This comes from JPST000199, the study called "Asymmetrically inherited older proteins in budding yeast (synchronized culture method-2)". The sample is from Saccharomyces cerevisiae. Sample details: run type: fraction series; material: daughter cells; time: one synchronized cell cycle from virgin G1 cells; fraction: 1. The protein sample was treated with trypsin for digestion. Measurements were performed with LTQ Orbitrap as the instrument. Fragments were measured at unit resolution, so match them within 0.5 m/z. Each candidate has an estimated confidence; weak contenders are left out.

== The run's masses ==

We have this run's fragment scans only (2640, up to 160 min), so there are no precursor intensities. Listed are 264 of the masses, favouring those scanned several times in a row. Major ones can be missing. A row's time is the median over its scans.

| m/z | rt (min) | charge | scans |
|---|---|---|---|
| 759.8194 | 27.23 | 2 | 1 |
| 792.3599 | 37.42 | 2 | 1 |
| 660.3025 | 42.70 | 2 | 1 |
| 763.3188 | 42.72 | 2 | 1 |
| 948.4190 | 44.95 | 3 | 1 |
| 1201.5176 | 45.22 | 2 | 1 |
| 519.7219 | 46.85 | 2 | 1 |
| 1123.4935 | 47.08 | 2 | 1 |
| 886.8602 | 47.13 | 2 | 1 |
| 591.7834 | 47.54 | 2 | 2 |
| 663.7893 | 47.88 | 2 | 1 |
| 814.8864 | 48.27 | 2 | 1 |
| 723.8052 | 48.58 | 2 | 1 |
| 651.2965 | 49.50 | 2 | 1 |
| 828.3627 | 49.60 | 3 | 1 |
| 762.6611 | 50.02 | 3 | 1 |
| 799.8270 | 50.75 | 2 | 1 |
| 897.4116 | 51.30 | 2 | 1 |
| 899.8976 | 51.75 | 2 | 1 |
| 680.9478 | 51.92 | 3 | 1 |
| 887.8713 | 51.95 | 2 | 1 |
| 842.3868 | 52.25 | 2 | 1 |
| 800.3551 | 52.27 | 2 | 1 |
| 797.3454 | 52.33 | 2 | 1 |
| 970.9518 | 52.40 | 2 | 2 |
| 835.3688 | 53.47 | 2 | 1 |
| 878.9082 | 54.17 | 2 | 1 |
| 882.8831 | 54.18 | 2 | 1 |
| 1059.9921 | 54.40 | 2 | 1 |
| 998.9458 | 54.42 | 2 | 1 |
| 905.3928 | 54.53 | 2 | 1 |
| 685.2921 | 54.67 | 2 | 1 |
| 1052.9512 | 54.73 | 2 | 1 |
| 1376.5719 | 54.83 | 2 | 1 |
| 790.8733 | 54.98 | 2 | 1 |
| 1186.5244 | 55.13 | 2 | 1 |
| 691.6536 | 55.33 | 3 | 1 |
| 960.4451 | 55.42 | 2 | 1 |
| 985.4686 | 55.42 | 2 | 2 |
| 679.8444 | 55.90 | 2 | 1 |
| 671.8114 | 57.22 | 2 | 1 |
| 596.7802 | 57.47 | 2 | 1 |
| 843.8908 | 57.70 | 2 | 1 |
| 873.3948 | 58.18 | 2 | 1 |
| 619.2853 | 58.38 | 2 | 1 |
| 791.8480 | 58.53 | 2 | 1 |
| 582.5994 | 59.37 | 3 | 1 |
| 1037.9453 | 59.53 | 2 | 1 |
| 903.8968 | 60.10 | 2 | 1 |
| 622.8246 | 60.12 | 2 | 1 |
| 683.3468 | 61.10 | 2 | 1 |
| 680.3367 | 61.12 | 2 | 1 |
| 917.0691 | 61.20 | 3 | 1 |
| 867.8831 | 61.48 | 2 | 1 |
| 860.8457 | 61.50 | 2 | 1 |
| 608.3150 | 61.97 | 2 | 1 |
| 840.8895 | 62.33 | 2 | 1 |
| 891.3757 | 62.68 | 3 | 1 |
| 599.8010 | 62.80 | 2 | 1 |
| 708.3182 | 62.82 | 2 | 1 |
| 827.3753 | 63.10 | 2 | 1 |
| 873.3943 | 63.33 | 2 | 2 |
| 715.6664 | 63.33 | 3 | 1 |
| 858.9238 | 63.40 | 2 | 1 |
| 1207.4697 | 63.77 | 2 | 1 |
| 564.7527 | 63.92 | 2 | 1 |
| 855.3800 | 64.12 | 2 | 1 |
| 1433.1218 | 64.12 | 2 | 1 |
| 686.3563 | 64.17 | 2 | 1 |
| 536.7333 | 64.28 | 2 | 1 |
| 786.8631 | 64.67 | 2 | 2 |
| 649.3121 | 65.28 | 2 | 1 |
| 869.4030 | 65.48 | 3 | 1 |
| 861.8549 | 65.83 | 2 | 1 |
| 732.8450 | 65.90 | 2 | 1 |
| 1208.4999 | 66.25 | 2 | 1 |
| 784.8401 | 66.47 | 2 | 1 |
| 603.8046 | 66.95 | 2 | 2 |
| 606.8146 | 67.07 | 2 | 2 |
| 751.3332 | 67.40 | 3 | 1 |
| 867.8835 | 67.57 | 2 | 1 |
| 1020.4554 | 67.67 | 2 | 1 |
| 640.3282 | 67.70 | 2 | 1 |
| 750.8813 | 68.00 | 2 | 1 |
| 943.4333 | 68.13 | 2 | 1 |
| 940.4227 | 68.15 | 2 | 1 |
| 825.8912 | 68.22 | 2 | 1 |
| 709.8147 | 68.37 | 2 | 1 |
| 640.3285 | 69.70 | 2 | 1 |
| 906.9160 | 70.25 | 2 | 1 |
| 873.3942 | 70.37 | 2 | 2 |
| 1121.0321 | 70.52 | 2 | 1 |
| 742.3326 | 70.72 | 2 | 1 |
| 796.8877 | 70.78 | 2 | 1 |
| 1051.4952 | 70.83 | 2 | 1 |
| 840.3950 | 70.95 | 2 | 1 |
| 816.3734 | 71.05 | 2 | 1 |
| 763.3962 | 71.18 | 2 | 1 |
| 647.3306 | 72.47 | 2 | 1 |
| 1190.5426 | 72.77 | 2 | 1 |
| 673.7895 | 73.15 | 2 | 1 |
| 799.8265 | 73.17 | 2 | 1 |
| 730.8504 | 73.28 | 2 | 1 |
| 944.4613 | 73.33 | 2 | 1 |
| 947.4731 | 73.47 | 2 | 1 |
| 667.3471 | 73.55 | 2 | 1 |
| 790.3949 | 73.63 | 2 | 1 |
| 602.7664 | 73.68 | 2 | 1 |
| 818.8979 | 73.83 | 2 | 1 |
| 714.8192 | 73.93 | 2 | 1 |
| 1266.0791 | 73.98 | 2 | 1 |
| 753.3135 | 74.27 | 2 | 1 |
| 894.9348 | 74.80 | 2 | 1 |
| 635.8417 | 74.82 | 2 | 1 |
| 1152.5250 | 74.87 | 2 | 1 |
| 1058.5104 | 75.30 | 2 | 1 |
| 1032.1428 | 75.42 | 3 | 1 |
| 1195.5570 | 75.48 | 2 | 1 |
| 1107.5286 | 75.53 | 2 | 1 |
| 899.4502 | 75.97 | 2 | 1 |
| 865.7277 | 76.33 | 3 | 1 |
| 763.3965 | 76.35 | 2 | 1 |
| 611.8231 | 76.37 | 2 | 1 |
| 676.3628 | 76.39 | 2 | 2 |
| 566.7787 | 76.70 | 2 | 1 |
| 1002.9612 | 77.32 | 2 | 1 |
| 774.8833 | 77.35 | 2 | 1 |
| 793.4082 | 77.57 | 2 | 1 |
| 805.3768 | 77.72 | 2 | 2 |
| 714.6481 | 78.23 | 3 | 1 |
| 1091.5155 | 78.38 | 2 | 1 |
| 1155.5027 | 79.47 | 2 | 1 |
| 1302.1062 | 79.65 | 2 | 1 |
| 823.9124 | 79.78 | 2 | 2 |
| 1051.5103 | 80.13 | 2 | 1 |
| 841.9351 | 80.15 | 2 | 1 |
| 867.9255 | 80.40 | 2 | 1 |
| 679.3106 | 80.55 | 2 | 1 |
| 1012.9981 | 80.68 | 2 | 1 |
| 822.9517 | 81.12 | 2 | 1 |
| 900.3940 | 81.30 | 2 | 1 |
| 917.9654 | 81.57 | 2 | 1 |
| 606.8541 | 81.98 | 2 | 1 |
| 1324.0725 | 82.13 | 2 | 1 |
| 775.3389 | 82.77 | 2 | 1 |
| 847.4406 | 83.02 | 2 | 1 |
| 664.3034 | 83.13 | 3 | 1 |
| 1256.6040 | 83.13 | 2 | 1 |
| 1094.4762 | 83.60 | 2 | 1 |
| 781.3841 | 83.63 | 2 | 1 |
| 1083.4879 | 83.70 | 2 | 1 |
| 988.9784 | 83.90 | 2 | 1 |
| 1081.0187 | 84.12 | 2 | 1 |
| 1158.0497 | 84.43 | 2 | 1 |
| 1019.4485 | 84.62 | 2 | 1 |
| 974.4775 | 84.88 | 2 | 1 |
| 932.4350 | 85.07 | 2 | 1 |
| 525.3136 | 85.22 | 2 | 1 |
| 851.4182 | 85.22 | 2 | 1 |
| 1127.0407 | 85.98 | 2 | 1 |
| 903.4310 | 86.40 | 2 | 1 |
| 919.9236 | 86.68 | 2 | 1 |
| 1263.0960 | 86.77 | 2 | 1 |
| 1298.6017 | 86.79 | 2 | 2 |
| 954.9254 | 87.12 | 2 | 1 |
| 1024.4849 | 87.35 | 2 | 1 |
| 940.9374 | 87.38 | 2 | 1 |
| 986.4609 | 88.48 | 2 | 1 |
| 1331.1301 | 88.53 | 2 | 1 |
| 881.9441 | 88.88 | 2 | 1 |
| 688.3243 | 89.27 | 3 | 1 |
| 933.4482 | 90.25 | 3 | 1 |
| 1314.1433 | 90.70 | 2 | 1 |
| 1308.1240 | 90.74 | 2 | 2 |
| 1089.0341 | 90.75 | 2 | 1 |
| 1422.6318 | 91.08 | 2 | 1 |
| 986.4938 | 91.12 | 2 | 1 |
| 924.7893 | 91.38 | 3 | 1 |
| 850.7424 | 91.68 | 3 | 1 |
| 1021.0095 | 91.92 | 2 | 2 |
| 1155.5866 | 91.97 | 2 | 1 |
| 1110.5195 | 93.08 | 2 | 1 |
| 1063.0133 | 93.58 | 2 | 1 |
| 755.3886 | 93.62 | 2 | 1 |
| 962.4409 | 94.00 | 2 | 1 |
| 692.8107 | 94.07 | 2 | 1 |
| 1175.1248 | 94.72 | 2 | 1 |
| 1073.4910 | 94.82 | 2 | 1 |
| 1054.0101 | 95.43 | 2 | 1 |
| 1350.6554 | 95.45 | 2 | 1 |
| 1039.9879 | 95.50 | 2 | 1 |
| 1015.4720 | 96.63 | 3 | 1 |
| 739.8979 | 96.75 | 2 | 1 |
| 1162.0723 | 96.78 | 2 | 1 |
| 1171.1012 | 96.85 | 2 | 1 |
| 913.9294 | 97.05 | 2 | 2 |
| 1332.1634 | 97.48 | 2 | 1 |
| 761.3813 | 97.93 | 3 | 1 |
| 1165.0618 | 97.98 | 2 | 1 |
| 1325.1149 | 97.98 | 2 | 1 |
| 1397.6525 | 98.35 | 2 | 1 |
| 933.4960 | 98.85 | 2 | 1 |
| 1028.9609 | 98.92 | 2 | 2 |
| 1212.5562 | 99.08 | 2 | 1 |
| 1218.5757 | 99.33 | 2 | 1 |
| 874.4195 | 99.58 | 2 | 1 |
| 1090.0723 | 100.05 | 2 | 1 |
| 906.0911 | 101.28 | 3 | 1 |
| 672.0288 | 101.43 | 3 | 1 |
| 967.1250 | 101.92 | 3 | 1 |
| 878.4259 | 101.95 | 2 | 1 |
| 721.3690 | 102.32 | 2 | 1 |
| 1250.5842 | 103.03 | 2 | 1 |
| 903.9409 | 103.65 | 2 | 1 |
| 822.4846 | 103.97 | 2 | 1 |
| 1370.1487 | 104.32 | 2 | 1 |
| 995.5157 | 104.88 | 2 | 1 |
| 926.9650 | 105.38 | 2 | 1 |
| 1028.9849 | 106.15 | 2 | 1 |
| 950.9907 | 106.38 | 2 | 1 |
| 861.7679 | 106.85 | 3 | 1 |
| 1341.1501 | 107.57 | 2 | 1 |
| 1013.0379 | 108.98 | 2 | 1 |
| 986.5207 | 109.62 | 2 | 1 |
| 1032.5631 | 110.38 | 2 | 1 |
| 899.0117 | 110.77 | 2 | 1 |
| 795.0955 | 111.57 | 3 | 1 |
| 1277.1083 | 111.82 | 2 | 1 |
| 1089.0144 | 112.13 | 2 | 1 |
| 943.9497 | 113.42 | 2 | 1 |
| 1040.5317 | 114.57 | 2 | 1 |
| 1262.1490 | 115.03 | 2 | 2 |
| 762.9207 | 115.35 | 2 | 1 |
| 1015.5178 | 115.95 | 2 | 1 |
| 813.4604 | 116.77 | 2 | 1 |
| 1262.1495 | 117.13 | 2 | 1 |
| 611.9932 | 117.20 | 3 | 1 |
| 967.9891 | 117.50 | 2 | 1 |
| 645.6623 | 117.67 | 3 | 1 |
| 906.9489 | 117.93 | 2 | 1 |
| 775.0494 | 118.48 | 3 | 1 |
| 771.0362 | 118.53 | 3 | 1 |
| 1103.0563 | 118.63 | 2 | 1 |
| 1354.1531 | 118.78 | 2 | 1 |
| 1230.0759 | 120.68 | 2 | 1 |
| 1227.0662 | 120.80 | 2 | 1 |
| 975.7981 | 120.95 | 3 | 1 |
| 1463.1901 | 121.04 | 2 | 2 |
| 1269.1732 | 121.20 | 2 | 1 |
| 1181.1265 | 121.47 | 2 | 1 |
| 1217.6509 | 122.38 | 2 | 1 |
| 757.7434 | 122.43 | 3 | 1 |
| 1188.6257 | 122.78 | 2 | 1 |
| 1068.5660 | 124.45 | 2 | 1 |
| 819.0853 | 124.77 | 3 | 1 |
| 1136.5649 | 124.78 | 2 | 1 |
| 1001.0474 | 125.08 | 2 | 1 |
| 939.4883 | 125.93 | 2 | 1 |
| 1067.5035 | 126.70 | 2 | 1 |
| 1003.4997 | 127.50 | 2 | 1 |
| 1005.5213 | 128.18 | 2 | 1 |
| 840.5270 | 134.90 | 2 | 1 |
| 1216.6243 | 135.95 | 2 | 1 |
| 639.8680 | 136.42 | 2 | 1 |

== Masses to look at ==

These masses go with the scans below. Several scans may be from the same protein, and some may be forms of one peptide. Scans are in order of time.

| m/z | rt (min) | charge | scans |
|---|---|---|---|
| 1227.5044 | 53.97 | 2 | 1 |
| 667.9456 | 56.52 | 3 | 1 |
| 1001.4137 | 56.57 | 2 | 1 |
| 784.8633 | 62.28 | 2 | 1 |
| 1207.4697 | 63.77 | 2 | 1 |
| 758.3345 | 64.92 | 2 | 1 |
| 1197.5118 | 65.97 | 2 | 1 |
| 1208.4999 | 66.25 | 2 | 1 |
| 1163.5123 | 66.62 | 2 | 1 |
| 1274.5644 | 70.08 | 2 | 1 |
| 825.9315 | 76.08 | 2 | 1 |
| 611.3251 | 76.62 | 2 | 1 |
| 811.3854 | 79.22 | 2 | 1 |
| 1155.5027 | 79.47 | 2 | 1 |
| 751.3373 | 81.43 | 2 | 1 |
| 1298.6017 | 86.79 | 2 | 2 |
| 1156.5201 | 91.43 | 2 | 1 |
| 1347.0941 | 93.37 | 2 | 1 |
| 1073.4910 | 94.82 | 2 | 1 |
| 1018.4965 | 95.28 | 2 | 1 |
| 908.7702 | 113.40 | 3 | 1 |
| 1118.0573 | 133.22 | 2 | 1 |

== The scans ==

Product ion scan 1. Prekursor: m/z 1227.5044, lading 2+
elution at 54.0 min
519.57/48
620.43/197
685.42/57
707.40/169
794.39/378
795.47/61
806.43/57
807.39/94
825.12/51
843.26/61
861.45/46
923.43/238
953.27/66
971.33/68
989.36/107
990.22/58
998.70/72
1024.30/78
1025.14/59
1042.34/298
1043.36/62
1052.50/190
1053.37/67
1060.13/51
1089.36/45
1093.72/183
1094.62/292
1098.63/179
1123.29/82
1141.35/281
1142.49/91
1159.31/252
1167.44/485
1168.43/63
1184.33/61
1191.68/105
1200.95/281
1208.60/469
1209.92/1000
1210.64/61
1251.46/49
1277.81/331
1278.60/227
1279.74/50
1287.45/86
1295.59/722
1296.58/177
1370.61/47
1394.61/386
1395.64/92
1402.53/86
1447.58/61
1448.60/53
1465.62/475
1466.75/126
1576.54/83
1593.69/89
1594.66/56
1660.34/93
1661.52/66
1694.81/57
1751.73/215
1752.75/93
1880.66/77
Candidate: EEAEDEGTQAVQDEESSTQESR [secure, 99%]
Source protein: Vacuolar protein sorting-associated protein 27 (VPS27, P40343)
Peak labels: y5 = 620.43 | y6 = 707.40 | y7 = 794.39 | y7 13C = 795.47 | b8-H2O = 843.26 | b8 = 861.45 | y8 = 923.43 | b9-H2O = 971.33 | b9 = 989.36 | b9 13C = 990.22 | y18++ = 998.70 | b10-H2O = 1042.34 | y9 = 1052.50 | y9 13C = 1053.37 | y20++ = 1098.63 | y10 = 1167.44 | y10 13C = 1168.43 | b12 = 1287.45 | y11 = 1295.59 | y11 13C = 1296.58 | y12 = 1394.61 | y12 13C = 1395.64 | b13 = 1402.53 | y13-H2O = 1447.58 | y13 = 1465.62 | y13 13C = 1466.75 | y14 = 1593.69 | y14 13C = 1594.66 | y15 = 1694.81 | y16 = 1751.73 | y16 13C = 1752.75

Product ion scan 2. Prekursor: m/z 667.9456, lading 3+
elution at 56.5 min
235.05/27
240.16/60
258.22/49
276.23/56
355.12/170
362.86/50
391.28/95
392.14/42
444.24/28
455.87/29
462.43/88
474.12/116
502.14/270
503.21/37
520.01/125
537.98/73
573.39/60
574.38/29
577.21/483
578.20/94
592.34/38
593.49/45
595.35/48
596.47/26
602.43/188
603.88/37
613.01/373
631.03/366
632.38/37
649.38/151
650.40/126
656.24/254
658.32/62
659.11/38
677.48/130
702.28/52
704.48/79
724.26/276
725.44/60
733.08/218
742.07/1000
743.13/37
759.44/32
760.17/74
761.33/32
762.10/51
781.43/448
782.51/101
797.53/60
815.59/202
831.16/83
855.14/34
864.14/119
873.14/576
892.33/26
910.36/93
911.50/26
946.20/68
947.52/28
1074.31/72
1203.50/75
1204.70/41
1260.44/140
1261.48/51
Candidate: EQDFEEADKEGFDADEK [secure, 99%]
Source protein: Large subunit GTPase 1 (LSG1, P53145)
Peak labels: b2-H2O = 240.16 | y2 = 276.23 | b3-H2O = 355.12 | y6++ = 362.86 | y3 = 391.28 | y4-H2O = 444.24 | y8++ = 455.87 | y4 = 462.43 | b4-H2O = 502.14 | y9++ = 520.01 | y5 = 577.21 | y5 13C = 578.20 | b10-H2O++ = 602.43 | y11++ = 613.01 | b11-H2O++ = 631.03 | b5 = 649.38 | y12++ = 677.48 | y6 = 724.26 | y6 13C = 725.44 | y13-H2O++ = 733.08 | y13++ = 742.07 | y7 = 781.43 | y7 13C = 782.51 | y14++ = 815.59 | b15++ or y15-H2O++ = 864.14 | y15++ = 873.14 | y8 = 910.36 | y8 13C = 911.50 | b10-H2O = 1203.50 | b11-H2O = 1260.44 | b11-H2O 13C = 1261.48

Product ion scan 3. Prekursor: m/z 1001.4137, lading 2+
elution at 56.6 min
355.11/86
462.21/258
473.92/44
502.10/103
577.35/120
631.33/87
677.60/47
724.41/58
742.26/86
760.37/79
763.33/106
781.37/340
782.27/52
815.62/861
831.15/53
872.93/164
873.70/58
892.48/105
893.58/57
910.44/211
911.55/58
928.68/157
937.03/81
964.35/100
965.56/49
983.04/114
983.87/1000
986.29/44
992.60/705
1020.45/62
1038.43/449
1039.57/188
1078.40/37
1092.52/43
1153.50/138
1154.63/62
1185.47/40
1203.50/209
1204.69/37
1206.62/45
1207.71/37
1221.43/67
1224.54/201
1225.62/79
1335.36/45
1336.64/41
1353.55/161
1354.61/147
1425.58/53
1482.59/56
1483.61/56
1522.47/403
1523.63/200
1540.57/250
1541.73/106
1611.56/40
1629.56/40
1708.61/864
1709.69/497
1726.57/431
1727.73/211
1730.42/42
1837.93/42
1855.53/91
Same neutral mass as scan 2, in a different charge state and at about the same time. Recurring here: that scan's y4, y6, y7, y8, y13++, y14++ and y15++.
Candidate: EQDFEEADKEGFDADEK [secure, 99%]
Source protein: Large subunit GTPase 1 (LSG1, P53145)
Peak labels: b3-H2O = 355.11 | y4 = 462.21 | b4-H2O = 502.10 | y5 or y10++ = 577.35 | y6 = 724.41 | y13++ = 742.26 | b6-H2O = 760.37 | y7-H2O = 763.33 | y7 = 781.37 | y7 13C = 782.27 | y14++ = 815.62 | y15++ = 872.93 | y8 = 910.44 | y8 13C = 911.55 | y16++ = 937.03 | b8 = 964.35 | prec-H2O++ = 992.60 | y9-H2O = 1020.45 | y9 = 1038.43 | y9 13C = 1039.57 | b9 = 1092.52 | y10 = 1153.50 | y10 13C = 1154.63 | b10-H2O = 1203.50 | b10-H2O 13C = 1204.69 | y11-H2O = 1206.62 | y11-H2O 13C = 1207.71 | b10 = 1221.43 | y11 = 1224.54 | y11 13C = 1225.62 | y12-NH3 = 1336.64 | y12 = 1353.55 | y12 13C = 1354.61 | b12 = 1425.58 | y13 = 1482.59 | y13 13C = 1483.61 | b13 = 1540.57 | b13 13C = 1541.73 | b14 = 1611.56 | y14 = 1629.56 | b15-H2O = 1708.61 | b15-H2O 13C = 1709.69 | b15 = 1726.57

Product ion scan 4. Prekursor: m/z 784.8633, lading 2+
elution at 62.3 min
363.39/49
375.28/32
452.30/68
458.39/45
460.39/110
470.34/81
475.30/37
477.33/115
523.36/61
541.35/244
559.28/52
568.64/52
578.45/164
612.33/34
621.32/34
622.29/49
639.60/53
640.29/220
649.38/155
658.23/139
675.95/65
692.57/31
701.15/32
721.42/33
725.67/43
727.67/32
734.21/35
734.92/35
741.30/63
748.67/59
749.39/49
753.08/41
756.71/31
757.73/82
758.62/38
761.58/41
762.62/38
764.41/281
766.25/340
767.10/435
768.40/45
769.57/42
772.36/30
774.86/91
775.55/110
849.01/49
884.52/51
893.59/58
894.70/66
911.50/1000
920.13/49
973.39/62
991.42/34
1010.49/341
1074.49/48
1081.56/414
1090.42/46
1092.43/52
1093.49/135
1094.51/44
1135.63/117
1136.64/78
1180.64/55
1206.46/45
Candidate: EDGSVAVFDATNSTR [secure, 99%]
Source protein: Fructose-2,6-bisphosphatase (FBP26, P32604)
Peak labels: y3 = 363.39 | a5 or y4-NH3 = 460.39 | b5-H2O = 470.34 | y4 = 477.33 | b6-H2O or y10++ = 541.35 | b6 = 559.28 | y5 = 578.45 | b7-H2O = 640.29 | y6 = 649.38 | b7 = 658.23 | y7 = 764.41 | y8 = 911.50 | b10-H2O = 973.39 | b10 = 991.42 | y9 = 1010.49 | b11-H2O = 1074.49 | y10 = 1081.56 | y11 = 1180.64

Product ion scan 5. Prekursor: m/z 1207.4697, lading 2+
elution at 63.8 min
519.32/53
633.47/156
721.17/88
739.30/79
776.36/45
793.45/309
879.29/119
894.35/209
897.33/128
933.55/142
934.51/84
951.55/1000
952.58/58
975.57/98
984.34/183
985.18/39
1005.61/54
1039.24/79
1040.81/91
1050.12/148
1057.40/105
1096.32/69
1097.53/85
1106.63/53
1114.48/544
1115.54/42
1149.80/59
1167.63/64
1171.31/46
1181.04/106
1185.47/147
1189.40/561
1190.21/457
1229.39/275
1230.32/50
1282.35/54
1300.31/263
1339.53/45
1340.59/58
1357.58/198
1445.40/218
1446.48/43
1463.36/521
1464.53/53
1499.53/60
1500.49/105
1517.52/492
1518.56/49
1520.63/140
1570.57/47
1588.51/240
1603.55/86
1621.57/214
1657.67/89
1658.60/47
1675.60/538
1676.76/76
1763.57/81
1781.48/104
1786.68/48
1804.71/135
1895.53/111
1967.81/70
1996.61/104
Candidate: DSIMYESAC(+57.02)QDYGTC(+57.02)NTDQR [secure, 99%]
Source protein: Mannan endo-1,6-alpha-mannosidase DFG5 (DFG5, Q05031)
Peak labels: y4 = 519.32 | y5 = 633.47 | b6-H2O = 721.17 | b6 = 739.30 | y6-NH3 = 776.36 | y6 = 793.45 | b8-H2O = 879.29 | y7 = 894.35 | b8 = 897.33 | y8 = 951.55 | y8 13C = 952.58 | y16-H2O++ = 975.57 | y16++ = 984.34 | b9-H2O = 1039.24 | y17++ = 1050.12 | b9 = 1057.40 | y9-H2O = 1096.32 | y18-H2O++ or y9-NH3 = 1097.53 | y18++ = 1106.63 | y9 = 1114.48 | y9 13C = 1115.54 | y19++ = 1149.80 | b10 = 1185.47 | y10 = 1229.39 | y10 13C = 1230.32 | b11-H2O = 1282.35 | b11 = 1300.31 | y11-H2O = 1339.53 | y11-NH3 = 1340.59 | y11 = 1357.58 | b12-H2O = 1445.40 | b12 = 1463.36 | b12 13C = 1464.53 | y12-H2O = 1499.53 | y12-NH3 = 1500.49 | y12 = 1517.52 | y12 13C = 1518.56 | b13 = 1520.63 | y13-H2O = 1570.57 | y13 = 1588.51 | b14-H2O = 1603.55 | b14 = 1621.57 | y14-H2O = 1657.67 | y14 = 1675.60 | y14 13C = 1676.76 | b15-H2O = 1763.57 | b15 = 1781.48 | y15-H2O = 1786.68 | y15 = 1804.71 | b16 = 1895.53 | y16 = 1967.81 | b17 = 1996.61

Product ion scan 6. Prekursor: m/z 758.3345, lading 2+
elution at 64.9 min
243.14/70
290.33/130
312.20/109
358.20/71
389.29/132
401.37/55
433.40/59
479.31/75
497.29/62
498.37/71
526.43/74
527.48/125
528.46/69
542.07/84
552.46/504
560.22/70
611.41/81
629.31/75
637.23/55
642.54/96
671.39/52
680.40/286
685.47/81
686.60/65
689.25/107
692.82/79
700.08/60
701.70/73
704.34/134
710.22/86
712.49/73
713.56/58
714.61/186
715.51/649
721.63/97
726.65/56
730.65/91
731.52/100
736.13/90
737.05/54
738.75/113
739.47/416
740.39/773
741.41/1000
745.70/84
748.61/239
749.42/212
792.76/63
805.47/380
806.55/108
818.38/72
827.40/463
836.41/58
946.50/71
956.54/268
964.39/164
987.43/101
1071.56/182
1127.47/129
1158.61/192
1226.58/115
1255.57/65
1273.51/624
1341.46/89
Candidate: IEDSDEFQYVDR [secure, 99%]
Source protein: tRNA-specific adenosine deaminase 1 (TAD1, P53065)
Peak labels: b2 = 243.14 | y2 = 290.33 | b3 = 358.20 | y3 = 389.29 | y8-H2O++ = 527.48 | y4 = 552.46 | b5 = 560.22 | b6-H2O = 671.39 | y5 = 680.40 | b6 = 689.25 | y11-H2O++ = 692.82 | b7-H2O = 818.38 | y6 = 827.40 | b7 = 836.41 | b8-H2O = 946.50 | y7 = 956.54 | b8 = 964.39 | y8 = 1071.56 | b9 = 1127.47 | y9 = 1158.61 | b10 = 1226.58 | y10-H2O = 1255.57 | y10 = 1273.51

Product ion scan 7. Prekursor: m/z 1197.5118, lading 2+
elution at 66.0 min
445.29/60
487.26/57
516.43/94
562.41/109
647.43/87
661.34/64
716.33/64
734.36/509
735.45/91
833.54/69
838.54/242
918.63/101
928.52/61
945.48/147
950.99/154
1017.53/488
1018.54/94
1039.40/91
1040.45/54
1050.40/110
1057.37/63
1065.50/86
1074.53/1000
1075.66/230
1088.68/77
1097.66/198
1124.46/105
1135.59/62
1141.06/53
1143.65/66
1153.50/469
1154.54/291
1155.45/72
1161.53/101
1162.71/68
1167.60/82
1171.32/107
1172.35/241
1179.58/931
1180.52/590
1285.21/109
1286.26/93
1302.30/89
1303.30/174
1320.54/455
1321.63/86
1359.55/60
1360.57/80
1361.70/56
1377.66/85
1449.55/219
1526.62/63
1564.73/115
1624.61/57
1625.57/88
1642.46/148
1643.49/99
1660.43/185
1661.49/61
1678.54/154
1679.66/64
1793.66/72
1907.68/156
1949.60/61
Candidate: ISGNDNDNDEDMGPSVSMAVQAK [secure, 99%]
Source protein: Resistance to glucose repression protein 1 (REG1, Q00816)
Peak labels: y4 = 445.29 | b5 = 487.26 | y5 = 516.43 | y6 = 647.43 | y7 = 734.36 | y7 13C = 735.45 | y8 = 833.54 | b9-NH3 = 928.52 | b9 = 945.48 | y10 = 1017.53 | y10 13C = 1018.54 | b10-NH3 = 1057.37 | y11 = 1074.53 | y11 13C = 1075.66 | y21++ = 1097.66 | y22++ = 1141.06 | b11-H2O = 1171.32 | b11-NH3 = 1172.35 | b12-H2O = 1302.30 | b12-NH3 = 1303.30 | y13 = 1320.54 | y13 13C = 1321.63 | b13-H2O = 1359.55 | b13-NH3 = 1360.57 | b13-NH3 13C = 1361.70 | b13 = 1377.66 | y14 = 1449.55 | y15 = 1564.73 | b16-H2O = 1642.46 | b16-H2O 13C = 1643.49 | b16 = 1660.43 | b16 13C = 1661.49 | y16 = 1678.54 | y16 13C = 1679.66 | y17 = 1793.66 | y18 = 1907.68 | b19 = 1949.60

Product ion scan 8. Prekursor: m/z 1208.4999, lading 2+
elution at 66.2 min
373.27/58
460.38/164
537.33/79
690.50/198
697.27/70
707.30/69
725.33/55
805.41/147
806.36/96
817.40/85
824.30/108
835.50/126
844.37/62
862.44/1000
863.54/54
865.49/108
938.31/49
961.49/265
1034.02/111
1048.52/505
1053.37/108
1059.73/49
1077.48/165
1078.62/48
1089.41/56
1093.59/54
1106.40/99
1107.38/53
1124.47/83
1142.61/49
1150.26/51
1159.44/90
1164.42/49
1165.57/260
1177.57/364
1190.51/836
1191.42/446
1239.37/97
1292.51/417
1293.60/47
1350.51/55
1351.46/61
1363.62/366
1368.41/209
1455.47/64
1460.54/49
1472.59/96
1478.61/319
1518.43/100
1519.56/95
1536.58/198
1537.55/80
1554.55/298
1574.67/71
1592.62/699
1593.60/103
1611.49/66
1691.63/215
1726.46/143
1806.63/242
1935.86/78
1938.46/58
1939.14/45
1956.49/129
Candidate: VYSMEDVNDADESVGDTESPEK [secure, 99%]
Source protein: Pre-mRNA-splicing factor SYF2 (SYF2, P53277)
Peak labels: y3 = 373.27 | y4 = 460.38 | y6 = 690.50 | a6 = 697.27 | b6-H2O = 707.30 | b6 = 725.33 | y7 = 805.41 | b7 = 824.30 | y8-H2O = 844.37 | y8 = 862.44 | y8 13C = 863.54 | b8 = 938.31 | y9 = 961.49 | y19++ = 1034.02 | y10 = 1048.52 | b9 = 1053.37 | y20++ = 1077.48 | b10-H2O = 1106.40 | b10 = 1124.47 | y11-H2O or y21++ = 1159.44 | y11 = 1177.57 | b11 = 1239.37 | y12 = 1292.51 | y12 13C = 1293.60 | b12-H2O = 1350.51 | b12-NH3 = 1351.46 | y13 = 1363.62 | b12 = 1368.41 | b13 = 1455.47 | y14-H2O = 1460.54 | y14 = 1478.61 | b14-H2O = 1536.58 | b14 = 1554.55 | y15-H2O = 1574.67 | y15 = 1592.62 | b15 = 1611.49 | y16 = 1691.63 | b16 = 1726.46 | y17 = 1806.63 | y18 = 1935.86

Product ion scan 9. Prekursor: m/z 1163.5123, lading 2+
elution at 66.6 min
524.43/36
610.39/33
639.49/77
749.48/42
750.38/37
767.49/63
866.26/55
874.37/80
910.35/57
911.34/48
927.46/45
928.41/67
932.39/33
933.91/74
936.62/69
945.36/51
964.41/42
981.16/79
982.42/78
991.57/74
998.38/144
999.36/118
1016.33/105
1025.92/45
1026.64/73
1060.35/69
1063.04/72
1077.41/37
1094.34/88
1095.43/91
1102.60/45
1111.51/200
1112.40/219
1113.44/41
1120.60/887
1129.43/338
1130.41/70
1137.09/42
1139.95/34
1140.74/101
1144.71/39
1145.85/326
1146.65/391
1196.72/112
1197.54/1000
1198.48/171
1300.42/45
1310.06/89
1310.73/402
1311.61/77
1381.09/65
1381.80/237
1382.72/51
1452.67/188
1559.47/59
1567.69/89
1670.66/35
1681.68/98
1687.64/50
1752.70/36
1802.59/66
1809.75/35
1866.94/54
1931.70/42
Candidate: SNEEGGANDAAIGNC(+57.02)VQDEEK(+6.02)L [secure, 99%]
Source protein: Late secretory pathway protein AVL9 (AVL9, Q12500)
Peak labels: y4 = 524.43 | y5 = 639.49 | y6-H2O = 749.48 | y6 = 767.49 | y7 = 866.26 | b9 = 874.37 | b10-H2O = 927.46 | b10-NH3 = 928.41 | y18++ = 933.91 | b10 = 945.36 | b11-H2O or y19++ = 998.38 | b11 = 1016.33 | y8 = 1026.64 | y20++ = 1063.04 | b12-H2O = 1111.51 | b12-NH3 = 1112.40 | b12-NH3 13C = 1113.44 | b12 = 1129.43 | b12 13C = 1130.41 | y9 = 1140.74 | y10 = 1197.54 | y10 13C = 1198.48 | b14 = 1300.42 | y11 = 1310.73 | y11 13C = 1311.61 | y12 = 1381.80 | y12 13C = 1382.72 | y13 = 1452.67 | b16 = 1559.47 | y14 = 1567.69 | b17-NH3 = 1670.66 | y15 = 1681.68 | b17 = 1687.64 | y16 = 1752.70 | b18 = 1802.59 | y17 = 1809.75 | y18 = 1866.94 | b19 = 1931.70

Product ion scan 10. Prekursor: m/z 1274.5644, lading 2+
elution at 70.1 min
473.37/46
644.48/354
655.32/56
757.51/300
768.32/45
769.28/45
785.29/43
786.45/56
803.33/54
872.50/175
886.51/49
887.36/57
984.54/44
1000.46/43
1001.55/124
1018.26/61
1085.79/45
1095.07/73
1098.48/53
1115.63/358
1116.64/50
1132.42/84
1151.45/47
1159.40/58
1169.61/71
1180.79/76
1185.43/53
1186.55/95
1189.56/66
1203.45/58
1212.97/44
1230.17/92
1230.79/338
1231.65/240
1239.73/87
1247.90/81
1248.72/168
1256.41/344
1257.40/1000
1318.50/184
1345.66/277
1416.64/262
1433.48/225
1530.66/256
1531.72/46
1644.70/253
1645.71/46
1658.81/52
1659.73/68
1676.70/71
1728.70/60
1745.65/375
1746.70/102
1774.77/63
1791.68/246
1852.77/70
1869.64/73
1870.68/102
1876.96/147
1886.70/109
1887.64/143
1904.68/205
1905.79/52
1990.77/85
Candidate: LGGSENNMTNNADDNEDIGNLVNK [secure, 99%]
Source protein: Pre-rRNA-processing protein ESF1 (ESF1, Q06344)
Peak labels: y4 = 473.37 | y6 = 644.48 | b7-NH3 = 655.32 | y7 = 757.51 | b8-H2O = 785.29 | b8-NH3 = 786.45 | b8 = 803.33 | y8 = 872.50 | b9-H2O = 886.51 | b9-NH3 = 887.36 | y9-NH3 = 984.54 | b10-H2O = 1000.46 | y9 = 1001.55 | b10 = 1018.26 | y10-NH3 = 1098.48 | y10 = 1115.63 | y10 13C = 1116.64 | b11 = 1132.42 | b12-H2O = 1185.43 | b12-NH3 = 1186.55 | y22++ = 1189.56 | b12 = 1203.45 | y11 = 1230.79 | y11 13C = 1231.65 | b13 = 1318.50 | y12 = 1345.66 | y13 = 1416.64 | b14 = 1433.48 | y14 = 1530.66 | y14 13C = 1531.72 | y15 = 1644.70 | y15 13C = 1645.71 | b16-H2O = 1658.81 | b16-NH3 = 1659.73 | b16 = 1676.70 | y16-NH3 = 1728.70 | y16 = 1745.65 | y16 13C = 1746.70 | b17-NH3 = 1774.77 | b17 = 1791.68 | y17 = 1876.96 | b18-H2O = 1886.70 | b18-NH3 = 1887.64 | b18 = 1904.68 | b18 13C = 1905.79 | y18 = 1990.77

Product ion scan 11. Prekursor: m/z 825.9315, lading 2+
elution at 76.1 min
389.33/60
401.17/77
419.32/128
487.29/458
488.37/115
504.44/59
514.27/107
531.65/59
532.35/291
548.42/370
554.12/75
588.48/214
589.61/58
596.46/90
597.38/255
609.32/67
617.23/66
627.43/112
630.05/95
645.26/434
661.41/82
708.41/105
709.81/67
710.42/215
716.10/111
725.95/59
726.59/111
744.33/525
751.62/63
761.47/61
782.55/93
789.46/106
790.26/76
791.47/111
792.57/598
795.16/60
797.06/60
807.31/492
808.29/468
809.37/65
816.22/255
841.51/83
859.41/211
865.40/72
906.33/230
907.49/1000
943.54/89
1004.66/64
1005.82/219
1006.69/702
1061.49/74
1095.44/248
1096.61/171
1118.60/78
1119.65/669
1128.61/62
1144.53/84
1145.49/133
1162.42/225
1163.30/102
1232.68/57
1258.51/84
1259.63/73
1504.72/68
Candidate: DTSDIIVDPTAEQLK(+6.02) [probable, 90%]
Source protein: Exosome complex component RRP46 (RRP46, P53256)
Peak labels: b4-H2O = 401.17 | b4 = 419.32 | b5-H2O = 514.27 | b5 = 532.35 | b6-H2O = 627.43 | b6 = 645.26 | b7 = 744.33 | y7 = 792.57 | b8-H2O = 841.51 | b8 = 859.41 | y8 = 907.49 | y9 = 1006.69 | y10 = 1119.65 | b11 = 1128.61 | y11 = 1232.68

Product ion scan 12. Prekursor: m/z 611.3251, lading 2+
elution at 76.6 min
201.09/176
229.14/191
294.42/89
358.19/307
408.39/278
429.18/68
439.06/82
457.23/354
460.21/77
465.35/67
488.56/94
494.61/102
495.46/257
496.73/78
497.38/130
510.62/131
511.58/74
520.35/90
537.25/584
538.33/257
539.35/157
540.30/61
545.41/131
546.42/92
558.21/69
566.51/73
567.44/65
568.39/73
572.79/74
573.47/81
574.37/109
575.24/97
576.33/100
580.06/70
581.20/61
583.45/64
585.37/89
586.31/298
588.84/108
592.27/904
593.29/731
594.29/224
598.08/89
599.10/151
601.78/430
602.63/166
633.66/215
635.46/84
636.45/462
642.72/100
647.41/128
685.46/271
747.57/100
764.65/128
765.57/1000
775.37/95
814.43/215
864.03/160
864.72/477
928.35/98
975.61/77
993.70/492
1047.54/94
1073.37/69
Candidate: DIEVEVENLR(+6.02) [secure, 99%]
Source protein: Mitochondrial division protein 1 (MDV1, P47025)
Peak labels: a2 = 201.09 | b2 = 229.14 | y2 = 294.42 | b3 = 358.19 | y3 = 408.39 | a4 = 429.18 | b4 = 457.23 | y8++ = 497.38 | y4-NH3 = 520.35 | y4 = 537.25 | y4 13C = 538.33 | a5 = 558.21 | b5-H2O = 568.39 | b5 = 586.31 | y5 = 636.45 | b6 = 685.46 | y6 = 765.57 | b7 = 814.43 | y7 = 864.72 | b8 = 928.35 | y8-H2O = 975.61 | y8 = 993.70

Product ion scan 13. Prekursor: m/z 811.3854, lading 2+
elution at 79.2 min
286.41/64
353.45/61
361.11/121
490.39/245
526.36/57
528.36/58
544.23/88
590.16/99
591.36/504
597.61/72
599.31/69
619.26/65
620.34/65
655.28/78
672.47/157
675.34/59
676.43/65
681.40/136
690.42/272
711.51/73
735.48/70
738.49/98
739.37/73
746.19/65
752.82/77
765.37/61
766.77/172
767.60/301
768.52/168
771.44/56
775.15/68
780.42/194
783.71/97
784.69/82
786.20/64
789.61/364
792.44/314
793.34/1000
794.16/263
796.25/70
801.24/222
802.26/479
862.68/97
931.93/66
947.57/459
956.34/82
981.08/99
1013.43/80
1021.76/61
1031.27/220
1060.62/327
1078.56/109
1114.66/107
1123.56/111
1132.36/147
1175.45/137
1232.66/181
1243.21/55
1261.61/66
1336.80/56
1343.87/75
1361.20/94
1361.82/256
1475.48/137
Candidate: MEEGDLEQVTETLK [secure, 99%]
Source protein: Glucosamine 6-phosphate N-acetyltransferase (GNA1, P43577)
Peak labels: y3 = 361.11 | y4 = 490.39 | b5-H2O = 544.23 | y5 = 591.36 | y6-H2O or y12-H2O++ = 672.47 | b6 = 675.34 | y12++ = 681.40 | y6 = 690.42 | y13++ = 746.19 | b7-H2O = 786.20 | prec-H2O++ = 802.26 | y8 = 947.57 | b9-H2O = 1013.43 | b9 = 1031.27 | y9 = 1060.62 | b10-H2O = 1114.66 | b10 = 1132.36 | y10 = 1175.45 | y11 = 1232.66 | b11 = 1261.61 | y12-H2O = 1343.87 | y12 = 1361.82 | b13 = 1475.48

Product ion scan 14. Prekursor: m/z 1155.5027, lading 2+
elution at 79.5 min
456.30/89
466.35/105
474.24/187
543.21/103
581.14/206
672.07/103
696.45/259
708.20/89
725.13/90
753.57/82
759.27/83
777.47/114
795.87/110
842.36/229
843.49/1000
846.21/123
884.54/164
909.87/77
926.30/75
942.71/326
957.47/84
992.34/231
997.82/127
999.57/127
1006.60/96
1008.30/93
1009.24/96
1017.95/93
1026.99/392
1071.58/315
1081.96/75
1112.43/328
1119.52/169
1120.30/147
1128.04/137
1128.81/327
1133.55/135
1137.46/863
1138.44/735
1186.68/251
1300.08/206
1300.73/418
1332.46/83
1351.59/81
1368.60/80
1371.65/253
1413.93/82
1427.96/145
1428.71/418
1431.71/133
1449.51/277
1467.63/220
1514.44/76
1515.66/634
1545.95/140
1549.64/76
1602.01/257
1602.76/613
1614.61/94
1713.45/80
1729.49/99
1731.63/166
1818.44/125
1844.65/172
Candidate: EQFSSESSGANDEVFDDLEAK(+6.02) [secure, 99%]
Source protein: Protein SNQ2 (SNQ2, P32568)
Peak labels: y4 = 466.35 | b4-H2O = 474.24 | y5 = 581.14 | y6 = 696.45 | b6 = 708.20 | b7-H2O = 777.47 | y7 = 843.49 | y17++ = 909.87 | y8 = 942.71 | b10-H2O = 992.34 | y19++ = 1026.99 | y9 = 1071.58 | y20-H2O++ = 1081.96 | y10 = 1186.68 | y11 = 1300.73 | b13-NH3 = 1351.59 | b13 = 1368.60 | y12 = 1371.65 | y13 = 1428.71 | b14-H2O = 1449.51 | b14 = 1467.63 | y14 = 1515.66 | y15 = 1602.76 | b15 = 1614.61 | b16 = 1729.49 | y16 = 1731.63 | b17 = 1844.65

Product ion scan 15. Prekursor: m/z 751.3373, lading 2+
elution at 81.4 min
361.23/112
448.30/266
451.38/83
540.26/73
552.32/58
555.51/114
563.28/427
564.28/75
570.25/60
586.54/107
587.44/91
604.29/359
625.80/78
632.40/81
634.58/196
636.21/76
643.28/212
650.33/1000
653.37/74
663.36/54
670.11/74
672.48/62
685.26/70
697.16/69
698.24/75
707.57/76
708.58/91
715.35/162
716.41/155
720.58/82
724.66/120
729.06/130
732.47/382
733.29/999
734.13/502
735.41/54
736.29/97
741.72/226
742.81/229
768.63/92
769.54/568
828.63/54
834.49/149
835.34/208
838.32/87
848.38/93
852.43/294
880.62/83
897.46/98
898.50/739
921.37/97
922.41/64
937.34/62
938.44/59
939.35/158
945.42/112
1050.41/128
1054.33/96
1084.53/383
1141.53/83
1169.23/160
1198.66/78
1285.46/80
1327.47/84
Candidate: DTSNWELSDSWR(+6.02) [probable, 85%]
Source protein: Nucleoporin SEH1 (SEH1, P53011)
Peak labels: y4-NH3 = 552.32 | b5 = 604.29 | y10++ = 643.28 | b6-H2O = 715.35 | b6 = 733.29 | b6 13C = 734.13 | y6 = 769.54 | y7 = 898.50 | y8 = 1084.53 | y9 = 1198.66

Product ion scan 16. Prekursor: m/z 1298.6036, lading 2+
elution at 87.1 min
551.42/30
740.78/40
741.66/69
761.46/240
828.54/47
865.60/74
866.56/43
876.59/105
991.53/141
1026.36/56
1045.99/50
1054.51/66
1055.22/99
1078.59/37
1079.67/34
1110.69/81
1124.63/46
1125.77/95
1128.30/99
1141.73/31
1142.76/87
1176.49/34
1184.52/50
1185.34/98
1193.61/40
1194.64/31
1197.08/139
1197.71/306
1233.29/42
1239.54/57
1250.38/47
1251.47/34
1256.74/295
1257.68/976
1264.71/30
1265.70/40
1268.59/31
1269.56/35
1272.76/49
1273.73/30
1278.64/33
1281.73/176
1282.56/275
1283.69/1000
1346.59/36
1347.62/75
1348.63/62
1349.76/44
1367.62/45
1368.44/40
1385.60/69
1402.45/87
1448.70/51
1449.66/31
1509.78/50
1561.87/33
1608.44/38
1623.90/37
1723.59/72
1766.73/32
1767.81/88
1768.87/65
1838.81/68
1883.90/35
Candidate: TQLFGPADGSNSLDDNVSSALGSTDK [uncertain, 60%]
Source protein: Protein transport protein BET1 (BET1, P22804), if the peptide is right
Peak labels: y8-NH3 = 761.46 | y9 = 865.60 | y9 13C = 866.56 | y11 = 1078.59 | y12-NH3 = 1176.49 | y12 = 1193.61 | y12 13C = 1194.64 | b14-H2O = 1385.60 | y18 = 1766.73

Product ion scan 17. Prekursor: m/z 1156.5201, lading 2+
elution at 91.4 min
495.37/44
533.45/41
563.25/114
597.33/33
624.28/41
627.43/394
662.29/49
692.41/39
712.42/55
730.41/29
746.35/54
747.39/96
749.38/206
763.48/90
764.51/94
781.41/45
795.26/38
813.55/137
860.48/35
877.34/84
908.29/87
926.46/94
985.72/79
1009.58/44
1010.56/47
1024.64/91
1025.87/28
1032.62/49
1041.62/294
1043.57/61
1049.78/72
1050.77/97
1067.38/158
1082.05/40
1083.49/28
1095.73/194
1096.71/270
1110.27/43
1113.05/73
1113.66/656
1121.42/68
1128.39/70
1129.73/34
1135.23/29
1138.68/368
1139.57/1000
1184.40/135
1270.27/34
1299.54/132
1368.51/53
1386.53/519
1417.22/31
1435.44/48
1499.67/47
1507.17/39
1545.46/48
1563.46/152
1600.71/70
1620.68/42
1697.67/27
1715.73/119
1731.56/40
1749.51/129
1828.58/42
Candidate: IIDAAIDTISDC(+57.02)FQGEGTDDR [secure, 99%]
Source protein: ADP-ribosylation factor guanine nucleotide-exchange factor SEC7 (SEC7, P11075)
Peak labels: y5 = 563.25 | b6 = 597.33 | y6 = 692.41 | b7 = 712.42 | y7 = 749.38 | b8-H2O = 795.26 | b8 = 813.55 | y8-NH3 = 860.48 | y8 = 877.34 | b9-H2O = 908.29 | b9 = 926.46 | y9 = 1024.64 | y19++ = 1043.57 | b11 = 1128.39 | y10 = 1184.40 | y11 = 1299.54 | y12-H2O = 1368.51 | y12 = 1386.53 | y13 = 1499.67 | b14 = 1563.46 | y14 = 1600.71 | b15 = 1620.68 | y15-H2O = 1697.67 | y15 = 1715.73 | b16 = 1749.51 | y16 = 1828.58

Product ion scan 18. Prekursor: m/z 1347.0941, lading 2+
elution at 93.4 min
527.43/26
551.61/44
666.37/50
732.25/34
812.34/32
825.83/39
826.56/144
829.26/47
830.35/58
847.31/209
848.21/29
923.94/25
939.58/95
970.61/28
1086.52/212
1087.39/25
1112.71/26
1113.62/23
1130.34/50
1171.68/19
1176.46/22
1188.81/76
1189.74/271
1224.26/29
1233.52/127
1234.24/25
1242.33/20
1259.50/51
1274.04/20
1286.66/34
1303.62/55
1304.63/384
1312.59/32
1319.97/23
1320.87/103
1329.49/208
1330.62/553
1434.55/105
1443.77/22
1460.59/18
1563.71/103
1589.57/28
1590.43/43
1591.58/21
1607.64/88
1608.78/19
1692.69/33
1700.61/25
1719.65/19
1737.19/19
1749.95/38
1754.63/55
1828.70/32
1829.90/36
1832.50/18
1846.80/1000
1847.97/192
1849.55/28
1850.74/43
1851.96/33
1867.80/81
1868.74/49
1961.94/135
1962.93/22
Candidate: INNETC(+57.02)DPGEENSFFIC(+57.02)DLGEVK(+6.02) [secure, 99%]
Source protein: Ornithine decarboxylase (SPE1, P08432)
Peak labels: y6 = 666.37 | b6 = 732.25 | y7 = 826.56 | b7-H2O = 829.26 | b7-NH3 = 830.35 | b7 = 847.31 | b7 13C = 848.21 | y16++ = 923.94 | y8 = 939.58 | y9 = 1086.52 | y9 13C = 1087.39 | b10 = 1130.34 | y20++ = 1176.46 | y10 = 1233.52 | b11-NH3 = 1242.33 | b11 = 1259.50 | y11-NH3 = 1303.62 | y11 = 1320.87 | y12 = 1434.55 | b13 = 1460.59 | y13 = 1563.71 | b14-H2O = 1589.57 | b14 = 1607.64 | b14 13C = 1608.78 | y14 = 1692.69 | y15 = 1749.95 | b15 = 1754.63 | y16-H2O = 1828.70 | y16 = 1846.80 | y16 13C = 1847.97 | b16-NH3 = 1850.74 | b16 = 1867.80 | b16 13C = 1868.74 | y17 = 1961.94 | y17 13C = 1962.93

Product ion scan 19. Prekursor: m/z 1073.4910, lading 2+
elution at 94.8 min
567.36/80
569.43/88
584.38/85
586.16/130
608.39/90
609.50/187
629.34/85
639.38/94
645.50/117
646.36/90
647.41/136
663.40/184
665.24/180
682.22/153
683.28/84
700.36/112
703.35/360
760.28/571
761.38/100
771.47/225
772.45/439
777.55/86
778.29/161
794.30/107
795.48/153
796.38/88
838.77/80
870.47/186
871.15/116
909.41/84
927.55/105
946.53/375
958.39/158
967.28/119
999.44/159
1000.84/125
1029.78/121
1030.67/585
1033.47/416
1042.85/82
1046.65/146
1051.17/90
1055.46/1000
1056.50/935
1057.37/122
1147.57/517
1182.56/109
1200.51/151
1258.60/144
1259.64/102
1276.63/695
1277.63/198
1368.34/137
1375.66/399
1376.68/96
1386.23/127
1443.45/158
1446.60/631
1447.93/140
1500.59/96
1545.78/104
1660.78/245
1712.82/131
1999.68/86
Candidate: WDALDVAVENSWGGPDSAEK [secure, 99%]
Source protein: Pre-rRNA-processing protein TSR2 (TSR2, Q06672)
Peak labels: y6-NH3 = 629.34 | b6-H2O = 682.22 | b6-H2O 13C = 683.28 | b6 = 700.36 | y7 = 703.35 | y8 = 760.28 | y8 13C = 761.38 | b7 = 771.47 | b8 = 870.47 | y9 = 946.53 | b9 = 999.44 | y10 = 1033.47 | y11 = 1147.57 | b11-H2O = 1182.56 | b11 = 1200.51 | y12-H2O = 1258.60 | y12-H2O 13C = 1259.64 | y12 = 1276.63 | y12 13C = 1277.63 | y13 = 1375.66 | y13 13C = 1376.68 | y14 = 1446.60 | b14 = 1500.59 | y15 = 1545.78 | y16 = 1660.78 | b16 = 1712.82

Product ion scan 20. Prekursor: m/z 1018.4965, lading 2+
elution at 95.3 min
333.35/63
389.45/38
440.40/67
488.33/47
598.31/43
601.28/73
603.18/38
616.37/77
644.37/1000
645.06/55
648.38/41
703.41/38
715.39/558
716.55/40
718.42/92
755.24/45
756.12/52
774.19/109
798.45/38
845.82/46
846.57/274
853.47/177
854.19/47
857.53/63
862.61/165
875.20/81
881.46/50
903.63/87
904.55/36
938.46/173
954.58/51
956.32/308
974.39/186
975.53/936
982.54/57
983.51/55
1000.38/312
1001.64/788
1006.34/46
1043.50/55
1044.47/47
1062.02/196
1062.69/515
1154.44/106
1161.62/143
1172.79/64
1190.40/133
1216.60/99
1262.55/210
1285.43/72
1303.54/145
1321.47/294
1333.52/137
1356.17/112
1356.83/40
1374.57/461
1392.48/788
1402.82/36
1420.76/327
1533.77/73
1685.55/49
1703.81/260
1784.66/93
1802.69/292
Candidate: DTASQISATVSEMAPDVVSK [secure, 99%]
Source protein: Protein SNQ2 (SNQ2, P32568)
Peak labels: y3 = 333.35 | b6-H2O = 598.31 | b6 = 616.37 | y6 = 644.37 | b7 = 703.41 | y7 = 715.39 | y7 13C = 716.55 | b8-H2O = 756.12 | b8 = 774.19 | y8 = 846.57 | b9-H2O = 857.53 | b9 or y17++ = 875.20 | b10-H2O = 956.32 | b10 = 974.39 | y9 = 975.53 | b11-H2O = 1043.50 | y10 = 1062.69 | y11 = 1161.62 | b12 = 1190.40 | y12 = 1262.55 | b13-H2O = 1303.54 | b13 = 1321.47 | y13 = 1333.52 | b14-H2O = 1374.57 | b14 = 1392.48 | y14-H2O = 1402.82 | y14 = 1420.76 | y15 = 1533.77 | b17-H2O = 1685.55 | b17 = 1703.81 | b18-H2O = 1784.66 | b18 = 1802.69

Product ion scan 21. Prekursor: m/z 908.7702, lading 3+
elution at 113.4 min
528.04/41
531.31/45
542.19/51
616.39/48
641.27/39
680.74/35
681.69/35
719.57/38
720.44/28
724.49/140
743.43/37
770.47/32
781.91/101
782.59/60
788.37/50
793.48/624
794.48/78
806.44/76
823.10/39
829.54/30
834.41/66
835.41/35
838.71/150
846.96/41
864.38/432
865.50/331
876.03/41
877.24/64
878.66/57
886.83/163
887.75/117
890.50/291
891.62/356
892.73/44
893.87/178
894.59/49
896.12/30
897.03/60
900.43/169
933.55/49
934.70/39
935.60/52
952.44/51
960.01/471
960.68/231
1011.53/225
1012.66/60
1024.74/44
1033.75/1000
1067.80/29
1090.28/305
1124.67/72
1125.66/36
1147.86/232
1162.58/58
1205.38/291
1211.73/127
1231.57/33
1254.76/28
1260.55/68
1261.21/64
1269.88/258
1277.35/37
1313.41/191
Candidate: VSEDDLFDQLDSEGIKVDEIIC(+57.02)GK [secure, 99%]
Source protein: Proteasome-interacting protein CIC1 (CIC1, P38779)
Peak labels: b6-H2O = 641.27 | y13++ = 724.49 | y14++ = 781.91 | b7-H2O = 788.37 | b7 = 806.44 | y7 = 834.41 | y7 13C = 835.41 | y15++ = 838.71 | y16-H2O++ or y16-NH3++ = 893.87 | y8 = 933.55 | y17++ = 960.01 | y18++ = 1033.75 | y19++ = 1090.28 | b20++ = 1124.67 | y20++ = 1147.86 | b10 = 1162.58 | y21++ = 1205.38 | y11 = 1231.57 | y22++ = 1269.88 | y23++ = 1313.41

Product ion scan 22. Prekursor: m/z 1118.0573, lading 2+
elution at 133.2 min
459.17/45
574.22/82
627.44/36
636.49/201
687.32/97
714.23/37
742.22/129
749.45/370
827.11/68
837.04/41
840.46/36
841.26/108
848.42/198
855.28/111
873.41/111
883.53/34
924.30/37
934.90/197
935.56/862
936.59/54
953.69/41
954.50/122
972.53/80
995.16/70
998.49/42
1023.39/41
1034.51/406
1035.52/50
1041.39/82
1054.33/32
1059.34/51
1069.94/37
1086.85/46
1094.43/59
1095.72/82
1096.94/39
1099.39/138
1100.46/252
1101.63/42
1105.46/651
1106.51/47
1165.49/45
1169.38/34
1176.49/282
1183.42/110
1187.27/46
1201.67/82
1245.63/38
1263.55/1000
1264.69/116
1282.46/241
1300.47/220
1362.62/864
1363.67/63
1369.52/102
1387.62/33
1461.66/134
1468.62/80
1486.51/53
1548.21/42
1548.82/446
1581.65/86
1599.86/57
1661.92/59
Candidate: LDDDDISVVSAAVSVIC(+57.02)ELSK [secure, 99%]
Source protein: AP-3 complex subunit delta (APL5, Q08951)
Peak labels: b5 = 574.22 | y5 = 636.49 | b6 = 687.32 | y6 = 749.45 | y7 = 848.42 | b8-H2O = 855.28 | b8 = 873.41 | y8 = 935.56 | y8 13C = 936.59 | b9-H2O = 954.50 | b9 = 972.53 | y9 = 1034.51 | y9 13C = 1035.52 | b10-H2O = 1041.39 | b10 = 1059.34 | y10 = 1105.46 | y10 13C = 1106.51 | y11 = 1176.49 | b12-H2O = 1183.42 | b12 = 1201.67 | y12-H2O = 1245.63 | y12 = 1263.55 | y12 13C = 1264.69 | b13-H2O = 1282.46 | b13 = 1300.47 | y13 = 1362.62 | y13 13C = 1363.67 | b14-H2O = 1369.52 | b14 = 1387.62 | y14 = 1461.66 | b15-H2O = 1468.62 | b15 = 1486.51 | y15 = 1548.82 | b16-H2O = 1581.65 | b16 = 1599.86 | y16 = 1661.92

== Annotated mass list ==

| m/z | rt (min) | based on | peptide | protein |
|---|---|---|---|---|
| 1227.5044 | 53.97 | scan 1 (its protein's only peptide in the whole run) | EEAEDEGTQAVQDEESSTQESR | VPS27 (rests on one peptide) |
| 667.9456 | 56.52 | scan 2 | EQDFEEADKEGFDADEK | LSG1 |
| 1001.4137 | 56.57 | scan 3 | EQDFEEADKEGFDADEK | LSG1 |
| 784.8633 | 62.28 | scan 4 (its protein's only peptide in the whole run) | EDGSVAVFDATNSTR | FBP26 (rests on one peptide) |
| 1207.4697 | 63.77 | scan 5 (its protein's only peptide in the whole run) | DSIMYESAC(+57.02)QDYGTC(+57.02)NTDQR | DFG5 (rests on one peptide) |
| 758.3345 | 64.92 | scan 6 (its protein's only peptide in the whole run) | IEDSDEFQYVDR | TAD1 (rests on one peptide) |
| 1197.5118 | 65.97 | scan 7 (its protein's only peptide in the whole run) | ISGNDNDNDEDMGPSVSMAVQAK | REG1 (rests on one peptide) |
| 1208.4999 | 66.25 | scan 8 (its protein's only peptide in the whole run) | VYSMEDVNDADESVGDTESPEK | SYF2 (rests on one peptide) |
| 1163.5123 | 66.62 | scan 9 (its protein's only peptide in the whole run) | SNEEGGANDAAIGNC(+57.02)VQDEEK(+6.02)L | AVL9 (rests on one peptide) |
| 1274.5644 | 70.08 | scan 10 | LGGSENNMTNNADDNEDIGNLVNK | ESF1 |
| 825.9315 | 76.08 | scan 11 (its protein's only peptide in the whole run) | DTSDIIVDPTAEQLK(+6.02) | RRP46 (rests on one peptide) |
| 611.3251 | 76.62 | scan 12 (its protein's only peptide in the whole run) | DIEVEVENLR(+6.02) | MDV1 (rests on one peptide) |
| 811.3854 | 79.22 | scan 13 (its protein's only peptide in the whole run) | MEEGDLEQVTETLK | GNA1 (rests on one peptide) |
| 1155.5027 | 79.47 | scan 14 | EQFSSESSGANDEVFDDLEAK(+6.02) | SNQ2 |
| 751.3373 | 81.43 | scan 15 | DTSNWELSDSWR(+6.02) | SEH1 |
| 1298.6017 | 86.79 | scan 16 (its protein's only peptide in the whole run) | TQLFGPADGSNSLDDNVSSALGSTDK (uncertain) | BET1, if the peptide is right (rests on one peptide) |
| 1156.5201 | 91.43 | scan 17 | IIDAAIDTISDC(+57.02)FQGEGTDDR | SEC7 |
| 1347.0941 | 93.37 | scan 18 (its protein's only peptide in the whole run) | INNETC(+57.02)DPGEENSFFIC(+57.02)DLGEVK(+6.02) | SPE1 (rests on one peptide) |
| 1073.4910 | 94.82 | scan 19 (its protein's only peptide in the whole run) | WDALDVAVENSWGGPDSAEK | TSR2 (rests on one peptide) |
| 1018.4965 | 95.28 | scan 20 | DTASQISATVSEMAPDVVSK | SNQ2 |
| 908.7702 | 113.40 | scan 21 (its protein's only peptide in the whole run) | VSEDDLFDQLDSEGIKVDEIIC(+57.02)GK | CIC1 (rests on one peptide) |
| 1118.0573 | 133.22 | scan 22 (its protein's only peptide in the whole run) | LDDDDISVVSAAVSVIC(+57.02)ELSK | APL5 (rests on one peptide) |

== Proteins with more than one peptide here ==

- Scans 14 and 20: 2 peptides of Protein SNQ2 (SNQ2, P32568). These scans cover residues 58-77 and 830-850 of its 1501 residues.